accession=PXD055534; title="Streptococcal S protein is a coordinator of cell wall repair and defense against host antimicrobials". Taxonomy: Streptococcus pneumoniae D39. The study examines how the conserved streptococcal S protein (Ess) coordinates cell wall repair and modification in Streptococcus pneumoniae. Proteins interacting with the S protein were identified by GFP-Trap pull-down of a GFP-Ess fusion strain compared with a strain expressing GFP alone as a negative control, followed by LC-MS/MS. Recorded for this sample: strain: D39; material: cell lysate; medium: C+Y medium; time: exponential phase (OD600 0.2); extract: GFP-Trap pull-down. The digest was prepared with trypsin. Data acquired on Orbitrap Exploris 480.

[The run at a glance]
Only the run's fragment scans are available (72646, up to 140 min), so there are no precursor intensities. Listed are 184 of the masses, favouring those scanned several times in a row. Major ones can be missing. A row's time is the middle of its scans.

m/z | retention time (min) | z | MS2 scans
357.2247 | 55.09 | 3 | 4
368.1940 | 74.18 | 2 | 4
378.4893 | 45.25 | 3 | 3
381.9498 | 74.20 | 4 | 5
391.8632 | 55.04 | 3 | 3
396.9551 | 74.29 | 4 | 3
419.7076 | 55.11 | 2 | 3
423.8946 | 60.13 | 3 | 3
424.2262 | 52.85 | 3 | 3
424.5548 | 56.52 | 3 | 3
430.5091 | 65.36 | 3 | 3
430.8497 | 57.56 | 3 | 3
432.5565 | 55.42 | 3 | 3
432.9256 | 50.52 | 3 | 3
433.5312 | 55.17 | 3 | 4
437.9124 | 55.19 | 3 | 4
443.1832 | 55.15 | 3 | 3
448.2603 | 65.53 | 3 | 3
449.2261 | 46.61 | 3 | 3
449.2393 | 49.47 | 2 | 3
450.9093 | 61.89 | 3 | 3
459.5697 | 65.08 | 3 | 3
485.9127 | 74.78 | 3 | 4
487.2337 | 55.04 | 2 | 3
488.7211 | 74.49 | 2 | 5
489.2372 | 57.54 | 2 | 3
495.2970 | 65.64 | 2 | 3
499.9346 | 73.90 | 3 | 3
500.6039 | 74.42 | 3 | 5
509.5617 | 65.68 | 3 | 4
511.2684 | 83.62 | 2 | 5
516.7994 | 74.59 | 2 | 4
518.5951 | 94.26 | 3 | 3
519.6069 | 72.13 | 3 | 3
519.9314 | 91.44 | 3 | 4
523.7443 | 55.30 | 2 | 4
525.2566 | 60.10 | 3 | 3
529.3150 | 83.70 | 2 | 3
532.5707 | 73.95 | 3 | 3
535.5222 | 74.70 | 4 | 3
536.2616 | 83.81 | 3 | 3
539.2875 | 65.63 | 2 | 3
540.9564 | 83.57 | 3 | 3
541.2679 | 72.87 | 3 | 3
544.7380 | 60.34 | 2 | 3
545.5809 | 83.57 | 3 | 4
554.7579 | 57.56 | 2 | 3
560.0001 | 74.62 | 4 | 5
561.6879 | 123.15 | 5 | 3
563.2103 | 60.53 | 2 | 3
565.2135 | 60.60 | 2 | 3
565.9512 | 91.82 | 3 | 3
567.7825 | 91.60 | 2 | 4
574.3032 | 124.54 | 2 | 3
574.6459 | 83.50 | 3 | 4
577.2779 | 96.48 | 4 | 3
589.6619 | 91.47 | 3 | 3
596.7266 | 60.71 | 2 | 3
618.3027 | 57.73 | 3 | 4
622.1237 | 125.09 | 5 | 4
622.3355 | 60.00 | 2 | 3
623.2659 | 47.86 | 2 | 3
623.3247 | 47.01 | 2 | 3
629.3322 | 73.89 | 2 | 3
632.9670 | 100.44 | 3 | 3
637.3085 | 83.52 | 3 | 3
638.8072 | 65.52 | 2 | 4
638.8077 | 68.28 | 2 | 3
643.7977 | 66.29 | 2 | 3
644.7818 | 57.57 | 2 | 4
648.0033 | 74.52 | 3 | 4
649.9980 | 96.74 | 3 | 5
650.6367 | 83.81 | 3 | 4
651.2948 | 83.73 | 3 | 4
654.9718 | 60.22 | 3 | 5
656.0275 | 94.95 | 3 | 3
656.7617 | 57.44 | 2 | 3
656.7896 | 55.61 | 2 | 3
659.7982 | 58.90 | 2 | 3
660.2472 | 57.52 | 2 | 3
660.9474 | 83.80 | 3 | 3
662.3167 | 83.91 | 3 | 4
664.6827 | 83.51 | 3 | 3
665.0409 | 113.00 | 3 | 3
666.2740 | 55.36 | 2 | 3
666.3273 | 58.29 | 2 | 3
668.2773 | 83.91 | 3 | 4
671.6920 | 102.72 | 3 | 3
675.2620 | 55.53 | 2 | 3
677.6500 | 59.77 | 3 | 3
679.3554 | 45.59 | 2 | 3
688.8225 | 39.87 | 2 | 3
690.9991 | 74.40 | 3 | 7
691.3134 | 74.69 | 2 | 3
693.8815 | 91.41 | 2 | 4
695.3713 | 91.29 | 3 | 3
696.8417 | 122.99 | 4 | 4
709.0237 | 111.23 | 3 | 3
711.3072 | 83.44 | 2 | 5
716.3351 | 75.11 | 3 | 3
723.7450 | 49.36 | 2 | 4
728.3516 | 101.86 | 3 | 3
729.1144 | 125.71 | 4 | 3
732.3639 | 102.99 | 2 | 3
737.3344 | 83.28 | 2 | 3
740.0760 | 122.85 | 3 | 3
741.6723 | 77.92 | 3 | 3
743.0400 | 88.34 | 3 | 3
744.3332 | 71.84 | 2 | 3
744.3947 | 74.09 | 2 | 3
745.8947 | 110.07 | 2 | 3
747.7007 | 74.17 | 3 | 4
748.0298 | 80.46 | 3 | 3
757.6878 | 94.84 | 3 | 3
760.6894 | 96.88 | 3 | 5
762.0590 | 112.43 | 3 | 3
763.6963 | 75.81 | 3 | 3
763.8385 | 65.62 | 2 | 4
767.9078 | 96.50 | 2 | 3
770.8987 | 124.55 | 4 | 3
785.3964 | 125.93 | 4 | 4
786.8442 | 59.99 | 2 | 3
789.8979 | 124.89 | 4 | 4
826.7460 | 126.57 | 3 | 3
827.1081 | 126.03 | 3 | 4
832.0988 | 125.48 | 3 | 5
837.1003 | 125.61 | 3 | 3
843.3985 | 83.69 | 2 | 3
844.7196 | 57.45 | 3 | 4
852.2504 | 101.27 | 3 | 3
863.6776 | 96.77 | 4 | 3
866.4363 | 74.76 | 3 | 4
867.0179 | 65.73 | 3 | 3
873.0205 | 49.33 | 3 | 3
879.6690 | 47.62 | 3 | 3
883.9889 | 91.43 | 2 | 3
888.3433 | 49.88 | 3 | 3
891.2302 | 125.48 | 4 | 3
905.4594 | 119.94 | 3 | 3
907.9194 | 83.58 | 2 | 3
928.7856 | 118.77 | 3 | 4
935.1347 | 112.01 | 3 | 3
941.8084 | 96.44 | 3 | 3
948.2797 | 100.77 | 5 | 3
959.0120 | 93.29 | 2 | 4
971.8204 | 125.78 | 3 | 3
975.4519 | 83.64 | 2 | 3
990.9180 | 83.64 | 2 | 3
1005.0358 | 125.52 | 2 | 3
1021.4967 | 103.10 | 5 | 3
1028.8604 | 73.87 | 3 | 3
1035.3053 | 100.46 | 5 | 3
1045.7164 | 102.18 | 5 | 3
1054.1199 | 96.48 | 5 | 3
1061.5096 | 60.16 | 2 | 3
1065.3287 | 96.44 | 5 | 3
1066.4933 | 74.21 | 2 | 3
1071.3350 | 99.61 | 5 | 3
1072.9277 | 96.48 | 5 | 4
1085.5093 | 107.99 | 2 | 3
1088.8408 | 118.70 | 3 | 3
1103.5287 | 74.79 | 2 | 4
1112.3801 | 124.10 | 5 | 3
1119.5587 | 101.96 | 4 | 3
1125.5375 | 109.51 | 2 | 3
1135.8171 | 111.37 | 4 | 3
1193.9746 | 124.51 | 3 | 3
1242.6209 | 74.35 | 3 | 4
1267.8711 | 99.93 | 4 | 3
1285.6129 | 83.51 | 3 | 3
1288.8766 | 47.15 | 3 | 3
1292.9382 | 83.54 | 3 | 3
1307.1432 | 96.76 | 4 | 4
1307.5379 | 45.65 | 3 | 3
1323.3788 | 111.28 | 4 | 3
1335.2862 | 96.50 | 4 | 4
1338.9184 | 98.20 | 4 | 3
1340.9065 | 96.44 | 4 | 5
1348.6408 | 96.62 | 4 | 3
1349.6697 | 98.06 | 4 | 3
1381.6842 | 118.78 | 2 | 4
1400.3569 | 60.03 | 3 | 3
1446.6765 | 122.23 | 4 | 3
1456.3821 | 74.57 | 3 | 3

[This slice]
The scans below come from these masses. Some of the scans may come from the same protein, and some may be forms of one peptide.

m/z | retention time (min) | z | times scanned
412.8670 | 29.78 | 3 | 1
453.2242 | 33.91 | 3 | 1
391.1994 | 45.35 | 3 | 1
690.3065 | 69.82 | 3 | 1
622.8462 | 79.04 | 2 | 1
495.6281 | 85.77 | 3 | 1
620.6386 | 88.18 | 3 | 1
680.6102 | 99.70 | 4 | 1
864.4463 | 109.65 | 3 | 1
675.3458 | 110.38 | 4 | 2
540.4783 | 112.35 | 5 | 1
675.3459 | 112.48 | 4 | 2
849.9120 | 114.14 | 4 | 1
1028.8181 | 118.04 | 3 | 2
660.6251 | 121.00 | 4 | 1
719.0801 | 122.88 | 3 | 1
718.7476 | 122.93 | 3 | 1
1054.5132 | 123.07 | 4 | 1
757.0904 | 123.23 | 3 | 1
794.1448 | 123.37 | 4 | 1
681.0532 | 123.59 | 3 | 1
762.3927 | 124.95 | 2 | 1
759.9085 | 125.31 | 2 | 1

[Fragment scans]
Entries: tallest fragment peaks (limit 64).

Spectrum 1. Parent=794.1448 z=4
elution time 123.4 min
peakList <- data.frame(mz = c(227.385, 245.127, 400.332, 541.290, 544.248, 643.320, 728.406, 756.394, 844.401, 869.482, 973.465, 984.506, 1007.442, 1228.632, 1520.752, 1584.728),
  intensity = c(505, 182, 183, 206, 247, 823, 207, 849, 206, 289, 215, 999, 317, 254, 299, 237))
Candidates, best first:
- RSENGVIIDPFFLTPEHTIAEADELM[+15.9949]GR (good)
Peak labels: 1007.442 is y9 | 1584.728 is y14 | 973.465 is y17++ | 544.248 is b5 | 643.320 is b6 | 756.394 is b7 | 869.482 is b8 | 984.506 is b9 | 541.290 is b10++ | 1228.632 is b11 | 728.406 is a7 | 245.127 is int(PF)

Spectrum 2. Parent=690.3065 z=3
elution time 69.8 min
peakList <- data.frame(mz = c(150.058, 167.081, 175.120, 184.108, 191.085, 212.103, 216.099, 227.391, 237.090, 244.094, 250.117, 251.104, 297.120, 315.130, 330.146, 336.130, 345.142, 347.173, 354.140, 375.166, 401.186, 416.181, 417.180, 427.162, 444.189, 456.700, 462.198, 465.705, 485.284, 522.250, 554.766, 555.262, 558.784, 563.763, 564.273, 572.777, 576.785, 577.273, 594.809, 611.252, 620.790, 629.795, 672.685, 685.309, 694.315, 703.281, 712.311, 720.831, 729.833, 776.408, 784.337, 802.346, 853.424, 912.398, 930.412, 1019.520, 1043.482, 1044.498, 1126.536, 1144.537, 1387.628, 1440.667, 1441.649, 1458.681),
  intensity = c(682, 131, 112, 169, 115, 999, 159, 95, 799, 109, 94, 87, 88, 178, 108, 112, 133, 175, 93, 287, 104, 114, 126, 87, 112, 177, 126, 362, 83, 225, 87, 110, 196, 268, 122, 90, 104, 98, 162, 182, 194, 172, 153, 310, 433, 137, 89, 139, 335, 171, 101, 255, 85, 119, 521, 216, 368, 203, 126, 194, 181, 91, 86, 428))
Candidates, best first:
- ESHPHDVQITNEAPNYSM (firm)
Peak labels: 150.058 is y1 | 237.090 is y2 | 611.252 is y5 | 354.140 is b3 | 703.281 is b6 | 802.346 is b7 | 930.412 is b8 | 465.705 is b8++ | 1043.482 is b9 | 522.250 is b9++ | 1144.537 is b10 | 572.777 is b10++ | 629.795 is b11++ | 1387.628 is b12 | 694.315 is b12++ | 1458.681 is b13 | 729.833 is b13++ | 336.130 is b3-H2O | 784.337 is b7-H2O | 912.398 is b8-H2O | 456.700 is b8-H2O++ | 1126.536 is b10-H2O | 563.763 is b10-H2O++ | 620.790 is b11-H2O++ | 685.309 is b12-H2O++ | 1440.667 is b13-H2O | 1441.649 is b13-NH3 | 720.831 is b13-H2O++ | 184.108 is int(PN-CO) | 212.103 is int(PN) | 216.099 is int(TN) | 244.094 is int(NE) | 251.104 is int(YS) | 297.120 is int(NEA-H2O) | 315.130 is int(NEA) | 345.142 is int(TNE) | 375.166 is int(PNY) | 416.181 is int(TNEA) | 462.198 is int(PNYS) | 577.273 is int(PHDVQ)

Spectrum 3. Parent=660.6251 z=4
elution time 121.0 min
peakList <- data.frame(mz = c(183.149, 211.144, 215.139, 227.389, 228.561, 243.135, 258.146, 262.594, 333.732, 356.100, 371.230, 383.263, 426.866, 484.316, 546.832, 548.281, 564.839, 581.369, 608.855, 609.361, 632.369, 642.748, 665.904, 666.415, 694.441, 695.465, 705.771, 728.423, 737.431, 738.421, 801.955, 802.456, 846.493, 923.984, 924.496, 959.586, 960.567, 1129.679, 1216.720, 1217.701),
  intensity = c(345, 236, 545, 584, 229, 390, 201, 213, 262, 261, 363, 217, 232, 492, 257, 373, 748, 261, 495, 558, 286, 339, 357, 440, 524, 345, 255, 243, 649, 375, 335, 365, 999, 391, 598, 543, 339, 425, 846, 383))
Candidates, best first:
- IEKLPLVDEEGSLSGLITIKDIEK (firm)
Peak labels: 632.369 is y5 | 846.493 is y7 | 959.586 is y8 | 1129.679 is y10 | 1216.720 is y11 | 608.855 is y11++ | 737.431 is y14++ | 801.955 is y15++ | 923.984 is y17++ | 243.135 is b2 | 371.230 is b3 | 484.316 is b4 | 581.369 is b5 | 694.441 is b6 | 258.146 is y2-H2O | 728.423 is y6-NH3 | 215.139 is a2 | 183.149 is int(LP-CO) | 211.144 is int(LP) | 609.361 is y11++ isotope | 802.456 is y15++ isotope

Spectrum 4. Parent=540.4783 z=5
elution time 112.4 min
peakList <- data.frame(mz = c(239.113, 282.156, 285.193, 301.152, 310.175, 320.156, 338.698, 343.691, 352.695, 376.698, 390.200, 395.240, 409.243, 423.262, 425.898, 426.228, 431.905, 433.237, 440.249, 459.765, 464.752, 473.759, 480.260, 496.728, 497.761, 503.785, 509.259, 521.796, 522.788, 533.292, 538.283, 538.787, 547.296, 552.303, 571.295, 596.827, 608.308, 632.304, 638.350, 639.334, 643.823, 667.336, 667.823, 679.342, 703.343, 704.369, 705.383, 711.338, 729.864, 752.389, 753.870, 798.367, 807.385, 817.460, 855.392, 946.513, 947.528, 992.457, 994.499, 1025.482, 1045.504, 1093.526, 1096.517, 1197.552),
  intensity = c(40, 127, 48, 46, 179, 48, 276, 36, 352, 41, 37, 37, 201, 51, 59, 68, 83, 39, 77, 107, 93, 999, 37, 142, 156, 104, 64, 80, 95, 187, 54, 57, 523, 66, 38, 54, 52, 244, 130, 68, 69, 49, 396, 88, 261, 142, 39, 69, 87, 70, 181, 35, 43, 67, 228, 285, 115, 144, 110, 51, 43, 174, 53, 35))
Candidates, best first:
- RDHMVLLEVVTAAGITHGMDELYK (fair)
Peak labels: 310.175 is y2 | 423.262 is y3 | 552.303 is y4 | 667.336 is y5 | 798.367 is y6 | 855.392 is y7 | 992.457 is y8 | 496.728 is y8++ | 632.304 is y11++ | 667.823 is y12++ | 703.343 is y13++ | 753.870 is y14++ | 509.259 is y23^5 | 320.156 is b5++ | 752.389 is b6 | 376.698 is b6++ | 433.237 is b7++ | 994.499 is b8 | 497.761 is b8++ | 547.296 is b9++ | 596.827 is b10++ | 431.905 is b11+++ | 538.283 is b9-H2O++ | 538.787 is b9-NH3++ | 638.350 is b11-H2O++ | 239.113 is int(TH) | 301.152 is int(TAAG)

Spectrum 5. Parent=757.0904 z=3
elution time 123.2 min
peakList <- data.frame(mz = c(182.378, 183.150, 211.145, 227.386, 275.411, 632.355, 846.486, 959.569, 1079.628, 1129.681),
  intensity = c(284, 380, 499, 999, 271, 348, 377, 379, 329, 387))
Compared with scan 3, the neutral mass is about 370.22 Da lighter. Recurring here: that scan's y5, y7, y8 and y10. Moved by the same mass: that scan's b5 to 211.145 (b2 here).
Candidates, best first:
- LPLVDEEGSLSGLITIKDIEK (good)
Peak labels: 632.355 is y5 | 846.486 is y7 | 959.569 is y8 | 1129.681 is y10 | 211.145 is b2 | 183.150 is a2

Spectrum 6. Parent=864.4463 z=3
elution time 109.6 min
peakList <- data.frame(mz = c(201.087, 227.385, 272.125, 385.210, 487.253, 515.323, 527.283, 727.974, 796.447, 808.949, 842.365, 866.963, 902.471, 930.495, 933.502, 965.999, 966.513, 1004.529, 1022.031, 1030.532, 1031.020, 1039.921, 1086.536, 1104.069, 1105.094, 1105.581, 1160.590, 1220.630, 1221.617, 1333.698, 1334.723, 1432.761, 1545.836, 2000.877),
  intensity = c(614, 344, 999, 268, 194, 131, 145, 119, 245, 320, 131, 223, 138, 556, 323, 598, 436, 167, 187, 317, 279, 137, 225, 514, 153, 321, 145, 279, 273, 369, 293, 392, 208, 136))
Candidates, best first:
- AEALFEAGADAIVIDTAHGHSAGVLR (firm)
Peak labels: 515.323 is y5 | 796.447 is y8 | 933.502 is y9 | 1004.529 is y10 | 1105.581 is y11 | 1220.630 is y12 | 1333.698 is y13 | 1432.761 is y14 | 1545.836 is y15 | 808.949 is y16++ | 930.495 is y19++ | 965.999 is y20++ | 1030.532 is y21++ | 1104.069 is y22++ | 1160.590 is y23++ | 201.087 is b2 | 272.125 is b3 | 385.210 is b4 | 1022.031 is y21-NH3++

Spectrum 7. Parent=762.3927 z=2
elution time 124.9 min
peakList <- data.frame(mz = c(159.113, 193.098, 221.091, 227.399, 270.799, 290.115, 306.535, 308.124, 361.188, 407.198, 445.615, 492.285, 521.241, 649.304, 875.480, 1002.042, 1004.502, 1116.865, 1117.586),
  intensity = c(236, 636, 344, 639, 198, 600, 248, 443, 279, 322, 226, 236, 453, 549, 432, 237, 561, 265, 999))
Candidates, best first:
- GYSVLEIIQNMEK (firm)
Peak labels: 521.241 is y4 | 649.304 is y5 | 1004.502 is y8 | 221.091 is b2 | 308.124 is b3 | 407.198 is b4 | 875.480 is b8 | 1117.586 is b10 | 290.115 is b3-H2O | 193.098 is a2

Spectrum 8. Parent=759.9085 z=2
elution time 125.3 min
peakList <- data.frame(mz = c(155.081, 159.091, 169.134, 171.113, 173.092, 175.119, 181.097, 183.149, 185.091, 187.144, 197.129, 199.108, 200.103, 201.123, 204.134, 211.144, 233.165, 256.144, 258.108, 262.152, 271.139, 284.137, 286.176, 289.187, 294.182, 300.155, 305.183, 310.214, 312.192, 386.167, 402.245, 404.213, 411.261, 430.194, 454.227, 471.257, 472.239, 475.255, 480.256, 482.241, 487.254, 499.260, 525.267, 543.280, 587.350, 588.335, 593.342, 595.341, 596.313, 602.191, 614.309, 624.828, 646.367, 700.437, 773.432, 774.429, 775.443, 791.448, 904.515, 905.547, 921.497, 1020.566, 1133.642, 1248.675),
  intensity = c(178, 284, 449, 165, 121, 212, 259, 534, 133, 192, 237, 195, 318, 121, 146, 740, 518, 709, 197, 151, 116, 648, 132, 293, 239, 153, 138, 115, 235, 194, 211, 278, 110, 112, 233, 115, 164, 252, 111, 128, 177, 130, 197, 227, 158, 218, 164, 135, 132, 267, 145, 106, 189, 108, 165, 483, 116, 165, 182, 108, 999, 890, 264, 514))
Candidates, best first:
- GAAADIVFQMIGGIR (good)
- GAAADIVFQMLGGIR (speculative)
Peak labels (first sequence): 175.119 is y1 | 402.245 is y4 | 646.367 is y6 | 774.429 is y7 | 921.497 is y8 | 1020.566 is y9 | 1133.642 is y10 | 1248.675 is y11 | 200.103 is b3 | 271.139 is b4 | 386.167 is b5 | 258.108 is int(AAD) | 300.155 is int(ADI) | 475.255 is int(DIVF)

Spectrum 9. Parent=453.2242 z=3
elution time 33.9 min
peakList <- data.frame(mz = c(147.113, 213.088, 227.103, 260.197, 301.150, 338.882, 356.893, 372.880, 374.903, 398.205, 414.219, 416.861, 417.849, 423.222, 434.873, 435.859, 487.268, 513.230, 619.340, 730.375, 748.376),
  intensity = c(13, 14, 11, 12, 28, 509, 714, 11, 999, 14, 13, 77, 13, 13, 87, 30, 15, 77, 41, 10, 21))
Candidates, best first:
- KGDPDPESNSALK (good)
Peak labels: 147.113 is y1 | 260.197 is y2 | 619.340 is y6 | 748.376 is y7 | 423.222 is y8++ | 301.150 is b3 | 398.205 is b4 | 513.230 is b5 | 730.375 is y7-H2O | 414.219 is y8-H2O++

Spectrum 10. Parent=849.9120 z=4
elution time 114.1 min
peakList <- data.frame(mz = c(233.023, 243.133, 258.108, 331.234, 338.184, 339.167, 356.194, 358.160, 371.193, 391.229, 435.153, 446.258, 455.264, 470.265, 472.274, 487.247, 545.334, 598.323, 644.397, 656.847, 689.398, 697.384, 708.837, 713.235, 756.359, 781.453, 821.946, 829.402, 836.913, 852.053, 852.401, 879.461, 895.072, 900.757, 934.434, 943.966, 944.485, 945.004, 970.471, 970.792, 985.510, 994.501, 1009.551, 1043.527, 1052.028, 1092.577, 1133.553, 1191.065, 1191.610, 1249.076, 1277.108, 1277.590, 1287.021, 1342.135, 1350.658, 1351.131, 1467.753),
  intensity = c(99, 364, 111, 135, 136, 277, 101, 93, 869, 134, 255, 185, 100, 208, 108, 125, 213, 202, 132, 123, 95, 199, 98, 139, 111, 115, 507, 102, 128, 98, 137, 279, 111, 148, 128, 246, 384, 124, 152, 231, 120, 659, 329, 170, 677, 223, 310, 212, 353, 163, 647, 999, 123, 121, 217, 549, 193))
Candidates, best first:
- LEQVQVFGDDYDTEDGTGVRDYIHVVDLAK (firm)
Peak labels: 331.234 is y3 | 446.258 is y4 | 545.334 is y5 | 644.397 is y6 | 781.453 is y7 | 391.229 is y7++ | 821.946 is y15++ | 879.461 is y16++ | 943.966 is y17++ | 994.501 is y18++ | 1052.028 is y19++ | 1133.553 is y20++ | 1191.065 is y21++ | 1277.108 is y23++ | 900.757 is y24+++ | 243.133 is b2 | 371.193 is b3 | 470.265 is b4 | 598.323 is b5 | 697.384 is b6 | 985.510 is y18-H2O++ | 1043.527 is y19-NH3++ | 1342.135 is y24-NH3++ | 1277.590 is b11-NH3 | 258.108 is int(EQ) | 356.194 is int(QVQ) | 435.153 is int(FGDD) | 455.264 is int(QVQV)

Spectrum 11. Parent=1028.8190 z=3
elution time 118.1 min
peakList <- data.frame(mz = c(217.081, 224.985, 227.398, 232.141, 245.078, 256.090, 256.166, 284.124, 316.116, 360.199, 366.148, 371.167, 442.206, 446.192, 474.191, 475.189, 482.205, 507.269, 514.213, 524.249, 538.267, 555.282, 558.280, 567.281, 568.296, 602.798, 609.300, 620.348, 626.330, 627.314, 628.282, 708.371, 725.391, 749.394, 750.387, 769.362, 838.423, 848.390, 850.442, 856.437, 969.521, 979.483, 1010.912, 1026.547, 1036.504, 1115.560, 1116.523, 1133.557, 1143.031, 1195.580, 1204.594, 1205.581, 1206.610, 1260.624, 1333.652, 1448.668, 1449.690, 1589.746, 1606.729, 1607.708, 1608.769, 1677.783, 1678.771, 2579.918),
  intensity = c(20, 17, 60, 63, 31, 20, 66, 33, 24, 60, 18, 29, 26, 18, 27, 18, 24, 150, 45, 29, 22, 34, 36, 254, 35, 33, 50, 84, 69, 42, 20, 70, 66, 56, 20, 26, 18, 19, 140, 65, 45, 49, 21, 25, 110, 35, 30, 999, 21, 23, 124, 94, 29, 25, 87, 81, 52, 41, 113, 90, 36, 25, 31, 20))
Candidates, best first:
- ALAAGGNAVMLGSM[+15.9949]FAGTDEAPGETEIFQGR (firm)
Peak labels: 232.141 is y2 | 360.199 is y3 | 507.269 is y4 | 620.348 is y5 | 749.394 is y6 | 850.442 is y7 | 979.483 is y8 | 1036.504 is y9 | 1133.557 is y10 | 567.281 is y10++ | 1204.594 is y11 | 602.798 is y11++ | 1333.652 is y12 | 1448.668 is y13 | 1606.729 is y15 | 1677.783 is y16 | 256.166 is b3 | 555.282 is b7 | 626.330 is b8 | 725.391 is b9 | 856.437 is b10 | 969.521 is b11 | 1026.547 is b12 | 1260.624 is b14 | 1115.560 is y10-H2O | 1116.523 is y10-NH3 | 558.280 is y10-H2O++ | 538.267 is b7-NH3 | 609.300 is b8-NH3 | 708.371 is b9-NH3 | 838.423 is b10-H2O | 217.081 is int(TD) | 245.078 is int(DE) | 284.124 is int(PGE) | 316.116 is int(DEA) | 366.148 is int(M[+15.9949]FA) | 514.213 is int(PGETE)

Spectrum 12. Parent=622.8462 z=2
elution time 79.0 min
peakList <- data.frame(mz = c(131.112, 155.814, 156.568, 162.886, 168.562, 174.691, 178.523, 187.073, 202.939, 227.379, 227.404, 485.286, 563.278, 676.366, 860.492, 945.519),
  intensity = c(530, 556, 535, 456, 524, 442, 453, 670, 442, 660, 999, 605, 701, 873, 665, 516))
Candidates, best first:
- GEVVALIGSSGAGK (good)
Peak labels: 563.278 is y7 | 676.366 is y8 | 860.492 is y10 | 187.073 is b2

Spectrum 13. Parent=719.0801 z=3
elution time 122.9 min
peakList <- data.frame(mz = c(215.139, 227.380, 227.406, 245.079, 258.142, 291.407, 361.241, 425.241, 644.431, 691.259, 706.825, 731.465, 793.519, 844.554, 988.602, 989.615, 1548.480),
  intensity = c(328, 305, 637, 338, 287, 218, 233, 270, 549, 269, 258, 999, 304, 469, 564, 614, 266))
Candidates, best first:
- IEKLPLVDEEGSLSGLITIK picked at isotope +1 (good)
Peak labels: 361.241 is y3 | 644.431 is y6 | 731.465 is y7 | 844.554 is y8 | 988.602 is y10 | 793.519 is b7 | 215.139 is a2 | 245.079 is int(DE) | 258.142 is int(EK) | 425.241 is int(PLVD)

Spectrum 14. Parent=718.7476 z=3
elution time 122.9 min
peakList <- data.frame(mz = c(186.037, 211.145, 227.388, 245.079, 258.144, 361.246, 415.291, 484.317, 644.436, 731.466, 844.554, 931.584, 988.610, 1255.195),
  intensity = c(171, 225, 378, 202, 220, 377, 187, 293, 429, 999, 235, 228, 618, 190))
Compared with scan 3, this peptide measures about 485.25 Da lighter. Recurring here: scan 3's b4. Moved by the same mass: that scan's y7 to 361.246 (y3 here), y10 to 644.436 (y6 here), y11 to 731.466 (y7 here).
Candidates, best first:
- IEKLPLVDEEGSLSGLITIK (good)
Peak labels: 361.246 is y3 | 644.436 is y6 | 731.466 is y7 | 844.554 is y8 | 931.584 is y9 | 988.610 is y10 | 484.317 is b4 | 211.145 is int(LP) | 245.079 is int(DE) | 258.144 is int(EK)

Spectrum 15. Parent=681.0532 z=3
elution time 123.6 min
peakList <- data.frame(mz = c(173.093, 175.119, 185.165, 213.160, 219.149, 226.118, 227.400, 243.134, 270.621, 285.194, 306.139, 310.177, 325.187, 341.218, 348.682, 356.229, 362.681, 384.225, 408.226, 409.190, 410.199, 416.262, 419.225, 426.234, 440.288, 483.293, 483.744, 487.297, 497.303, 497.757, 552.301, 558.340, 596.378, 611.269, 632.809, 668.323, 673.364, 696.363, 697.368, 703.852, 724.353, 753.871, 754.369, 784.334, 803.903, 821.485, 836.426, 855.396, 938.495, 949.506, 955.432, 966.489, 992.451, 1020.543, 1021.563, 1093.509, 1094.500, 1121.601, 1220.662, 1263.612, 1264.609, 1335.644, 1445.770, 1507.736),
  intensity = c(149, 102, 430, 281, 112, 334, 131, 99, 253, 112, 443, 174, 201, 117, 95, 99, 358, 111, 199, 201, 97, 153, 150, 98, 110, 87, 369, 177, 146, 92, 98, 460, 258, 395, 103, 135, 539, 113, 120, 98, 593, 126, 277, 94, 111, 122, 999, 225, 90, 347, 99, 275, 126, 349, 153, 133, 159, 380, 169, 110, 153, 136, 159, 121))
Candidates, best first:
- VIAGVGVPQVTAIYDAAAVAR (firm)
Peak labels: 175.119 is y1 | 416.262 is y4 | 487.297 is y5 | 558.340 is y6 | 673.364 is y7 | 836.426 is y8 | 949.506 is y9 | 1020.543 is y10 | 1121.601 is y11 | 1220.662 is y12 | 1445.770 is y14 | 213.160 is b2 | 341.218 is b4 | 440.288 is b5 | 497.303 is b6 | 596.378 is b7 | 821.485 is b9 | 410.199 is y8-NH3++ | 552.301 is y11-H2O++ | 185.165 is a2 | 173.093 is int(TA) | 226.118 is int(PQ) | 325.187 is int(VPQ) | 426.234 is int(PQVT)

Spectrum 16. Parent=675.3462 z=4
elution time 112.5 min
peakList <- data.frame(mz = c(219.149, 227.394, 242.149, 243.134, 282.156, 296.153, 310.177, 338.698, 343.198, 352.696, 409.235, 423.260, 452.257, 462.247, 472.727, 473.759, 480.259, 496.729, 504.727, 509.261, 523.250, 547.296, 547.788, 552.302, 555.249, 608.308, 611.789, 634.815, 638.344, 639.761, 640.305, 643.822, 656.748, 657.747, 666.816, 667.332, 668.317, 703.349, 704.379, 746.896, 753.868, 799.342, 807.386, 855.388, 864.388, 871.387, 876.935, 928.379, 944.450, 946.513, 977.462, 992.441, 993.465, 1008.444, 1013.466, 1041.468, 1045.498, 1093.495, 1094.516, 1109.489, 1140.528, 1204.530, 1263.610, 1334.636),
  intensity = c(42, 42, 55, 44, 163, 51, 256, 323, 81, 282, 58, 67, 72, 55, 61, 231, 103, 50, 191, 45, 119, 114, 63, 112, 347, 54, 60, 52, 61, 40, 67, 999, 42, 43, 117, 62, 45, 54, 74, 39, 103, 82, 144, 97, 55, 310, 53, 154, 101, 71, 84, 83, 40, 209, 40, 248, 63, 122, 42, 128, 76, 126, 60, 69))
Candidates, best first:
- RDHMVLLEVVTAAGITHGMDELYK (fair)
Peak labels: 310.177 is y2 | 423.260 is y3 | 552.302 is y4 | 667.332 is y5 | 855.388 is y7 | 992.441 is y8 | 496.729 is y8++ | 1093.495 is y9 | 1263.610 is y11 | 1334.636 is y12 | 703.349 is y13++ | 753.868 is y14++ | 547.296 is b9++ | 746.896 is b14++ | 638.344 is b11-H2O++

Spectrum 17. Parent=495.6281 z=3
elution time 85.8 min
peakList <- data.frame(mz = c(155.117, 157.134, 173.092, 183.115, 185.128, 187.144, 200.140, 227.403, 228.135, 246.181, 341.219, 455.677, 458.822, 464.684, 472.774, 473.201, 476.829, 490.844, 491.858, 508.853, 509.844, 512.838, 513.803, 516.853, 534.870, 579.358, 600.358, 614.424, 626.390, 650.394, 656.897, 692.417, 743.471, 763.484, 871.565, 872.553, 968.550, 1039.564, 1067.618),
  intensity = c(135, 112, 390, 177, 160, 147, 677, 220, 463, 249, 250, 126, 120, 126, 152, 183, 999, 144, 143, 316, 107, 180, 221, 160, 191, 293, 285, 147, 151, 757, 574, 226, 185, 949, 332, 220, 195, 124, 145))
Candidates, best first:
- TALDNVKEGLVVVK (firm)
Peak labels: 246.181 is y2 | 614.424 is y6 | 743.471 is y7 | 871.565 is y8 | 600.358 is y11++ | 656.897 is y12++ | 692.417 is y13++ | 173.092 is b2

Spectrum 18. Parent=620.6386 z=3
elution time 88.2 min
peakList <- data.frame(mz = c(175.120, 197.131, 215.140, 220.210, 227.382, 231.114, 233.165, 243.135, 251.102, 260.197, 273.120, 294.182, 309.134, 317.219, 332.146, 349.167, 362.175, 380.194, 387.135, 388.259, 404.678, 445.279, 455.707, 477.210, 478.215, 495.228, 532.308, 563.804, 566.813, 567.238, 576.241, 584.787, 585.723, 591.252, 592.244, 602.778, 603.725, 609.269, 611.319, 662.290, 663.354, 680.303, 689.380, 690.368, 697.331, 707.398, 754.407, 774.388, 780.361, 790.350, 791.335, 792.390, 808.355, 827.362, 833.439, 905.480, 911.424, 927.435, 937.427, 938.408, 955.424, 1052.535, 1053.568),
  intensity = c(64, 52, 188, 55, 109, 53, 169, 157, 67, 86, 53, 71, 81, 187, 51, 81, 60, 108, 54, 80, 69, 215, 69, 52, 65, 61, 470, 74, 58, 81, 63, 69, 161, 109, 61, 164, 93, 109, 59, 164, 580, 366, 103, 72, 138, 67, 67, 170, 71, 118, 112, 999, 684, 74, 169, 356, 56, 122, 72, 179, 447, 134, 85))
Candidates, best first:
- ELHDNAQFIEMSGAGLK (firm)
Peak labels: 260.197 is y2 | 317.219 is y3 | 388.259 is y4 | 445.279 is y5 | 532.308 is y6 | 663.354 is y7 | 792.390 is y8 | 905.480 is y9 | 1052.535 is y10 | 243.135 is b2 | 380.194 is b3 | 495.228 is b4 | 609.269 is b5 | 680.303 is b6 | 808.355 is b7 | 404.678 is b7++ | 955.424 is b8 | 478.215 is b8++ | 774.388 is y8-H2O | 362.175 is b3-H2O | 477.210 is b4-H2O | 591.252 is b5-H2O | 592.244 is b5-NH3 | 662.290 is b6-H2O | 332.146 is b6-NH3++ | 790.350 is b7-H2O | 791.335 is b7-NH3 | 937.427 is b8-H2O | 938.408 is b8-NH3 | 215.140 is a2 | 780.361 is a7 | 927.435 is a8 | 273.120 is int(SGAG)

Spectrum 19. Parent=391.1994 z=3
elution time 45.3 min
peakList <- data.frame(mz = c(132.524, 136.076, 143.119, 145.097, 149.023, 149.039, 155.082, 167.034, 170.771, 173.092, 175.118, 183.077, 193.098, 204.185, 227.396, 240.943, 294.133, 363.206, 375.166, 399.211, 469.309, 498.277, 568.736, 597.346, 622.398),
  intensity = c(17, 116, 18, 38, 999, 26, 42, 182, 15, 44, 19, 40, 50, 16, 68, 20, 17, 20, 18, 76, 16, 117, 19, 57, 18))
Candidates, best first: no confident match

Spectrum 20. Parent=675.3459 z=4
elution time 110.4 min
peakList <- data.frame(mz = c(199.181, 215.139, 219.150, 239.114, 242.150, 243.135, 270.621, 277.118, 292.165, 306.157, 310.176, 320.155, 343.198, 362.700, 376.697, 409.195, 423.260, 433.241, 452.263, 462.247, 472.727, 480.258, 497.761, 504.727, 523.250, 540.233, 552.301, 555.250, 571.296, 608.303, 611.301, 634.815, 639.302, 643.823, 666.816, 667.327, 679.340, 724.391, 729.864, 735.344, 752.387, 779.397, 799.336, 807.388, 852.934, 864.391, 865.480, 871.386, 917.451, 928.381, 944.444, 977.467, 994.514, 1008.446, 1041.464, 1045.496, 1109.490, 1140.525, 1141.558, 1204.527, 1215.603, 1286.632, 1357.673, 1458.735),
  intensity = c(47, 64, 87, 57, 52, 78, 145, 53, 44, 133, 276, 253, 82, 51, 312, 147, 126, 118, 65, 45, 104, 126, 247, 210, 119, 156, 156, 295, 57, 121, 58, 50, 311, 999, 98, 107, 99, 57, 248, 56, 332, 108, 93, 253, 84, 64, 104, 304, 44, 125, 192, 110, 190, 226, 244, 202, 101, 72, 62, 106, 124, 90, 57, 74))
Candidates, best first:
- RDHMVLLEVVTAAGITHGMDELYK (tentative)
Peak labels: 310.176 is y2 | 423.260 is y3 | 552.301 is y4 | 667.327 is y5 | 852.934 is y16++ | 917.451 is y17++ | 409.195 is b3 | 540.233 is b4 | 270.621 is b4++ | 639.302 is b5 | 320.155 is b5++ | 752.387 is b6 | 376.697 is b6++ | 433.241 is b7++ | 994.514 is b8 | 497.761 is b8++ | 292.165 is y2-H2O | 724.391 is a6 | 242.150 is int(AGI) | 343.198 is int(VTAA)

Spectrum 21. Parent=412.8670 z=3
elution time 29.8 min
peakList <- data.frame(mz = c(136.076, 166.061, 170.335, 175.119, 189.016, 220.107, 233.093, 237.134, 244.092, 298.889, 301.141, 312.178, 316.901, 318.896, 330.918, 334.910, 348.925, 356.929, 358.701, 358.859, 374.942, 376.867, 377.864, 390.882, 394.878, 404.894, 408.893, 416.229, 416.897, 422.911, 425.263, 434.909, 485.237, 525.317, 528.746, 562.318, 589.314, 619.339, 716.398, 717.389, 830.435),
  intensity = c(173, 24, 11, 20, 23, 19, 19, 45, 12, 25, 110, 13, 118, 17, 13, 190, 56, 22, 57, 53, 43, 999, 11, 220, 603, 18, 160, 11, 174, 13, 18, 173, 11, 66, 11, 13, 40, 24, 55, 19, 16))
Candidates, best first:
- YNENPGHLHR (good)
Peak labels: 175.119 is y1 | 312.178 is y2 | 425.263 is y3 | 562.318 is y4 | 619.339 is y5 | 716.398 is y6 | 358.701 is y6++ | 830.435 is y7 | 528.746 is y9-NH3++ | 136.076 is imm. Y

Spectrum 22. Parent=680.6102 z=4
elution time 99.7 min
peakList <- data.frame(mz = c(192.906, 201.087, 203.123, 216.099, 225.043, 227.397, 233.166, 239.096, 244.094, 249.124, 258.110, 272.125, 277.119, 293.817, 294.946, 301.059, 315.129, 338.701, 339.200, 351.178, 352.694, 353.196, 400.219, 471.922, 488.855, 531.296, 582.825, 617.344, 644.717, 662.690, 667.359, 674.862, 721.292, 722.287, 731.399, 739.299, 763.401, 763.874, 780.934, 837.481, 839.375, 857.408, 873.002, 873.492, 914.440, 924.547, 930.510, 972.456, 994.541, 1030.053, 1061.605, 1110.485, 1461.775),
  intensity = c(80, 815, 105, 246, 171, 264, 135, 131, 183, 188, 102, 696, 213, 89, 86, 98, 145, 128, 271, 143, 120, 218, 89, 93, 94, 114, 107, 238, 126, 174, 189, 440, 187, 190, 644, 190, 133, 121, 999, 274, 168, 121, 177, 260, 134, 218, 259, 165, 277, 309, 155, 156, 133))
Compared with scan 6, this peptide measures about 128.09 Da heavier. The peaks in common include scan 6's b2 and b3. Moved by the same mass, divided by the ion's charge: scan 6's y8 to 924.547 (y9 here), y9 to 1061.605 (y10 here), y13 to 1461.775 (y14 here), y16++ to 873.002 (y17++ here), y19++ to 994.541 (y20++ here).
Candidates, best first:
- AEALFEAGADAIVIDTAHGHSAGVLRK (firm)
Peak labels: 924.547 is y9 | 1061.605 is y10 | 531.296 is y10++ | 617.344 is y12++ | 674.862 is y13++ | 1461.775 is y14 | 731.399 is y14++ | 780.934 is y15++ | 837.481 is y16++ | 873.002 is y17++ | 930.510 is y18++ | 994.541 is y20++ | 1030.053 is y21++ | 201.087 is b2 | 272.125 is b3 | 216.099 is int(SAG) | 244.094 is int(GAD) | 249.124 is int(FE-CO) | 258.110 is int(EAG) | 277.119 is int(FE) | 315.129 is int(AGAD)

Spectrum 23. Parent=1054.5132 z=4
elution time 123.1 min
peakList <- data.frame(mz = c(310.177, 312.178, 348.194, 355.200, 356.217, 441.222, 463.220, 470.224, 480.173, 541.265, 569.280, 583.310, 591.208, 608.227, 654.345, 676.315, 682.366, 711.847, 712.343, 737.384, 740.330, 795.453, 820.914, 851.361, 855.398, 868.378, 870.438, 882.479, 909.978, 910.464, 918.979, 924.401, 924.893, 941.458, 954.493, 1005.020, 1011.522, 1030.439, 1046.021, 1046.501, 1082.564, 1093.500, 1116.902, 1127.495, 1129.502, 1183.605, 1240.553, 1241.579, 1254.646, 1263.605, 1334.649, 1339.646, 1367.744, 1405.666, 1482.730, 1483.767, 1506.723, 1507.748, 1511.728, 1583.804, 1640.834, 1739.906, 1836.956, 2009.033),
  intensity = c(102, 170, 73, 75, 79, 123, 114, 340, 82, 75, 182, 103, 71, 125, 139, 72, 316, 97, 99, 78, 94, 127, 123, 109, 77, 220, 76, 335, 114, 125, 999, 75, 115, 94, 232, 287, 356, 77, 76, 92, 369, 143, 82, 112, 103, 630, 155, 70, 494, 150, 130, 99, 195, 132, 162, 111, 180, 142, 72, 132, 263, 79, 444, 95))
Candidates, best first:
- FISDYNQPISNHM[+15.9949]TSENLVTAPVGTDLATAESILQEHR (firm)
Peak labels: 312.178 is y2 | 441.222 is y3 | 569.280 is y4 | 682.366 is y5 | 795.453 is y6 | 882.479 is y7 | 1011.522 is y8 | 1082.564 is y9 | 1183.605 is y10 | 1254.646 is y11 | 1367.744 is y12 | 1482.730 is y13 | 1583.804 is y14 | 1640.834 is y15 | 820.914 is y15++ | 1739.906 is y16 | 870.438 is y16++ | 1836.956 is y17 | 918.979 is y17++ | 954.493 is y18++ | 2009.033 is y19 | 1005.020 is y19++ | 1046.501 is y29+++ | 348.194 is b3 | 463.220 is b4 | 740.330 is b6 | 868.378 is b7 | 583.310 is y10-H2O++ | 909.978 is y17-H2O++ | 910.464 is y17-NH3++ | 1046.021 is y20-NH3++ | 851.361 is b7-NH3 | 355.200 is int(PVGT) | 470.224 is int(PVGTD) | 480.173 is int(SDYN)

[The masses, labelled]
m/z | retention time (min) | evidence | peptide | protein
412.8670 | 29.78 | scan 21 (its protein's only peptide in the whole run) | YNENPGHLHR | tehB (rests on one peptide)
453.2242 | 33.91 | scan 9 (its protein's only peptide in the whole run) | KGDPDPESNSALK | SPD_1725 (rests on one peptide)
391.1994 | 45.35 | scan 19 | unknown | -
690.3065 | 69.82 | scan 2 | ESHPHDVQITNEAPNYSM | guaB
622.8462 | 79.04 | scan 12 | GEVVALIGSSGAGK | Amino acid ABC transporter, ATP-binding protein (A0A0H2ZQE6)
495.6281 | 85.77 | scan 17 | TALDNVKEGLVVVK | Amino acid ABC transporter, ATP-binding protein (A0A0H2ZQE6)
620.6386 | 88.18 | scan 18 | ELHDNAQFIEMSGAGLK | guaB
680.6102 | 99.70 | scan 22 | AEALFEAGADAIVIDTAHGHSAGVLRK | guaB
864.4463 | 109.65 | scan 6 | AEALFEAGADAIVIDTAHGHSAGVLR | guaB
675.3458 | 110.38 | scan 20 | RDHMVLLEVVTAAGITHGMDELYK (only a guess) | -
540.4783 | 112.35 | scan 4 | RDHMVLLEVVTAAGITHGMDELYK (uncertain) | -
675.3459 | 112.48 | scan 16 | RDHMVLLEVVTAAGITHGMDELYK (uncertain) | -
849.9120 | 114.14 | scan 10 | LEQVQVFGDDYDTEDGTGVRDYIHVVDLAK | galE-1
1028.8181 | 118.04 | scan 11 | ALAAGGNAVMLGSM[+15.9949]FAGTDEAPGETEIFQGR | guaB
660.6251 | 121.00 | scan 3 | IEKLPLVDEEGSLSGLITIKDIEK | guaB
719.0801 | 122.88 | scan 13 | IEKLPLVDEEGSLSGLITIK picked at isotope +1 | guaB
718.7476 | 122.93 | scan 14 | IEKLPLVDEEGSLSGLITIK | guaB
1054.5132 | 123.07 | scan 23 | FISDYNQPISNHM[+15.9949]TSENLVTAPVGTDLATAESILQEHR | guaB
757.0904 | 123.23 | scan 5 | LPLVDEEGSLSGLITIKDIEK | guaB
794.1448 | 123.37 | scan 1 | RSENGVIIDPFFLTPEHTIAEADELM[+15.9949]GR | guaB
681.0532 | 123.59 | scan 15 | VIAGVGVPQVTAIYDAAAVAR | guaB
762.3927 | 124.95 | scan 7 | GYSVLEIIQNMEK | galE-1
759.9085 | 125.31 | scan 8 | GAAADIVFQMIGGIR | guaB

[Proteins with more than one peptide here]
- Scans 1, 2, 3, 5, 6, 8, 11, 13, 14, 15, 18, 22 and 23: 12 peptides of Inosine-5'-monophosphate dehydrogenase (guaB, A0A0H2ZNT2). These scans cover residues 92-119, 147-208, 239-265, 314-334, 355-385, 431-445 and 458-492 of its 492 residues.
- Scans 7 and 10: 2 peptides of UDP-glucose 4-epimerase (galE-1, A0A0H2ZN75). These scans cover residues 213-242 and 267-279 of its 339 residues.
- Scans 12 and 17: 2 peptides of Amino acid ABC transporter, ATP-binding protein (SPD_1289, A0A0H2ZQE6). These scans cover residues 27-40 and 96-109 of its 247 residues.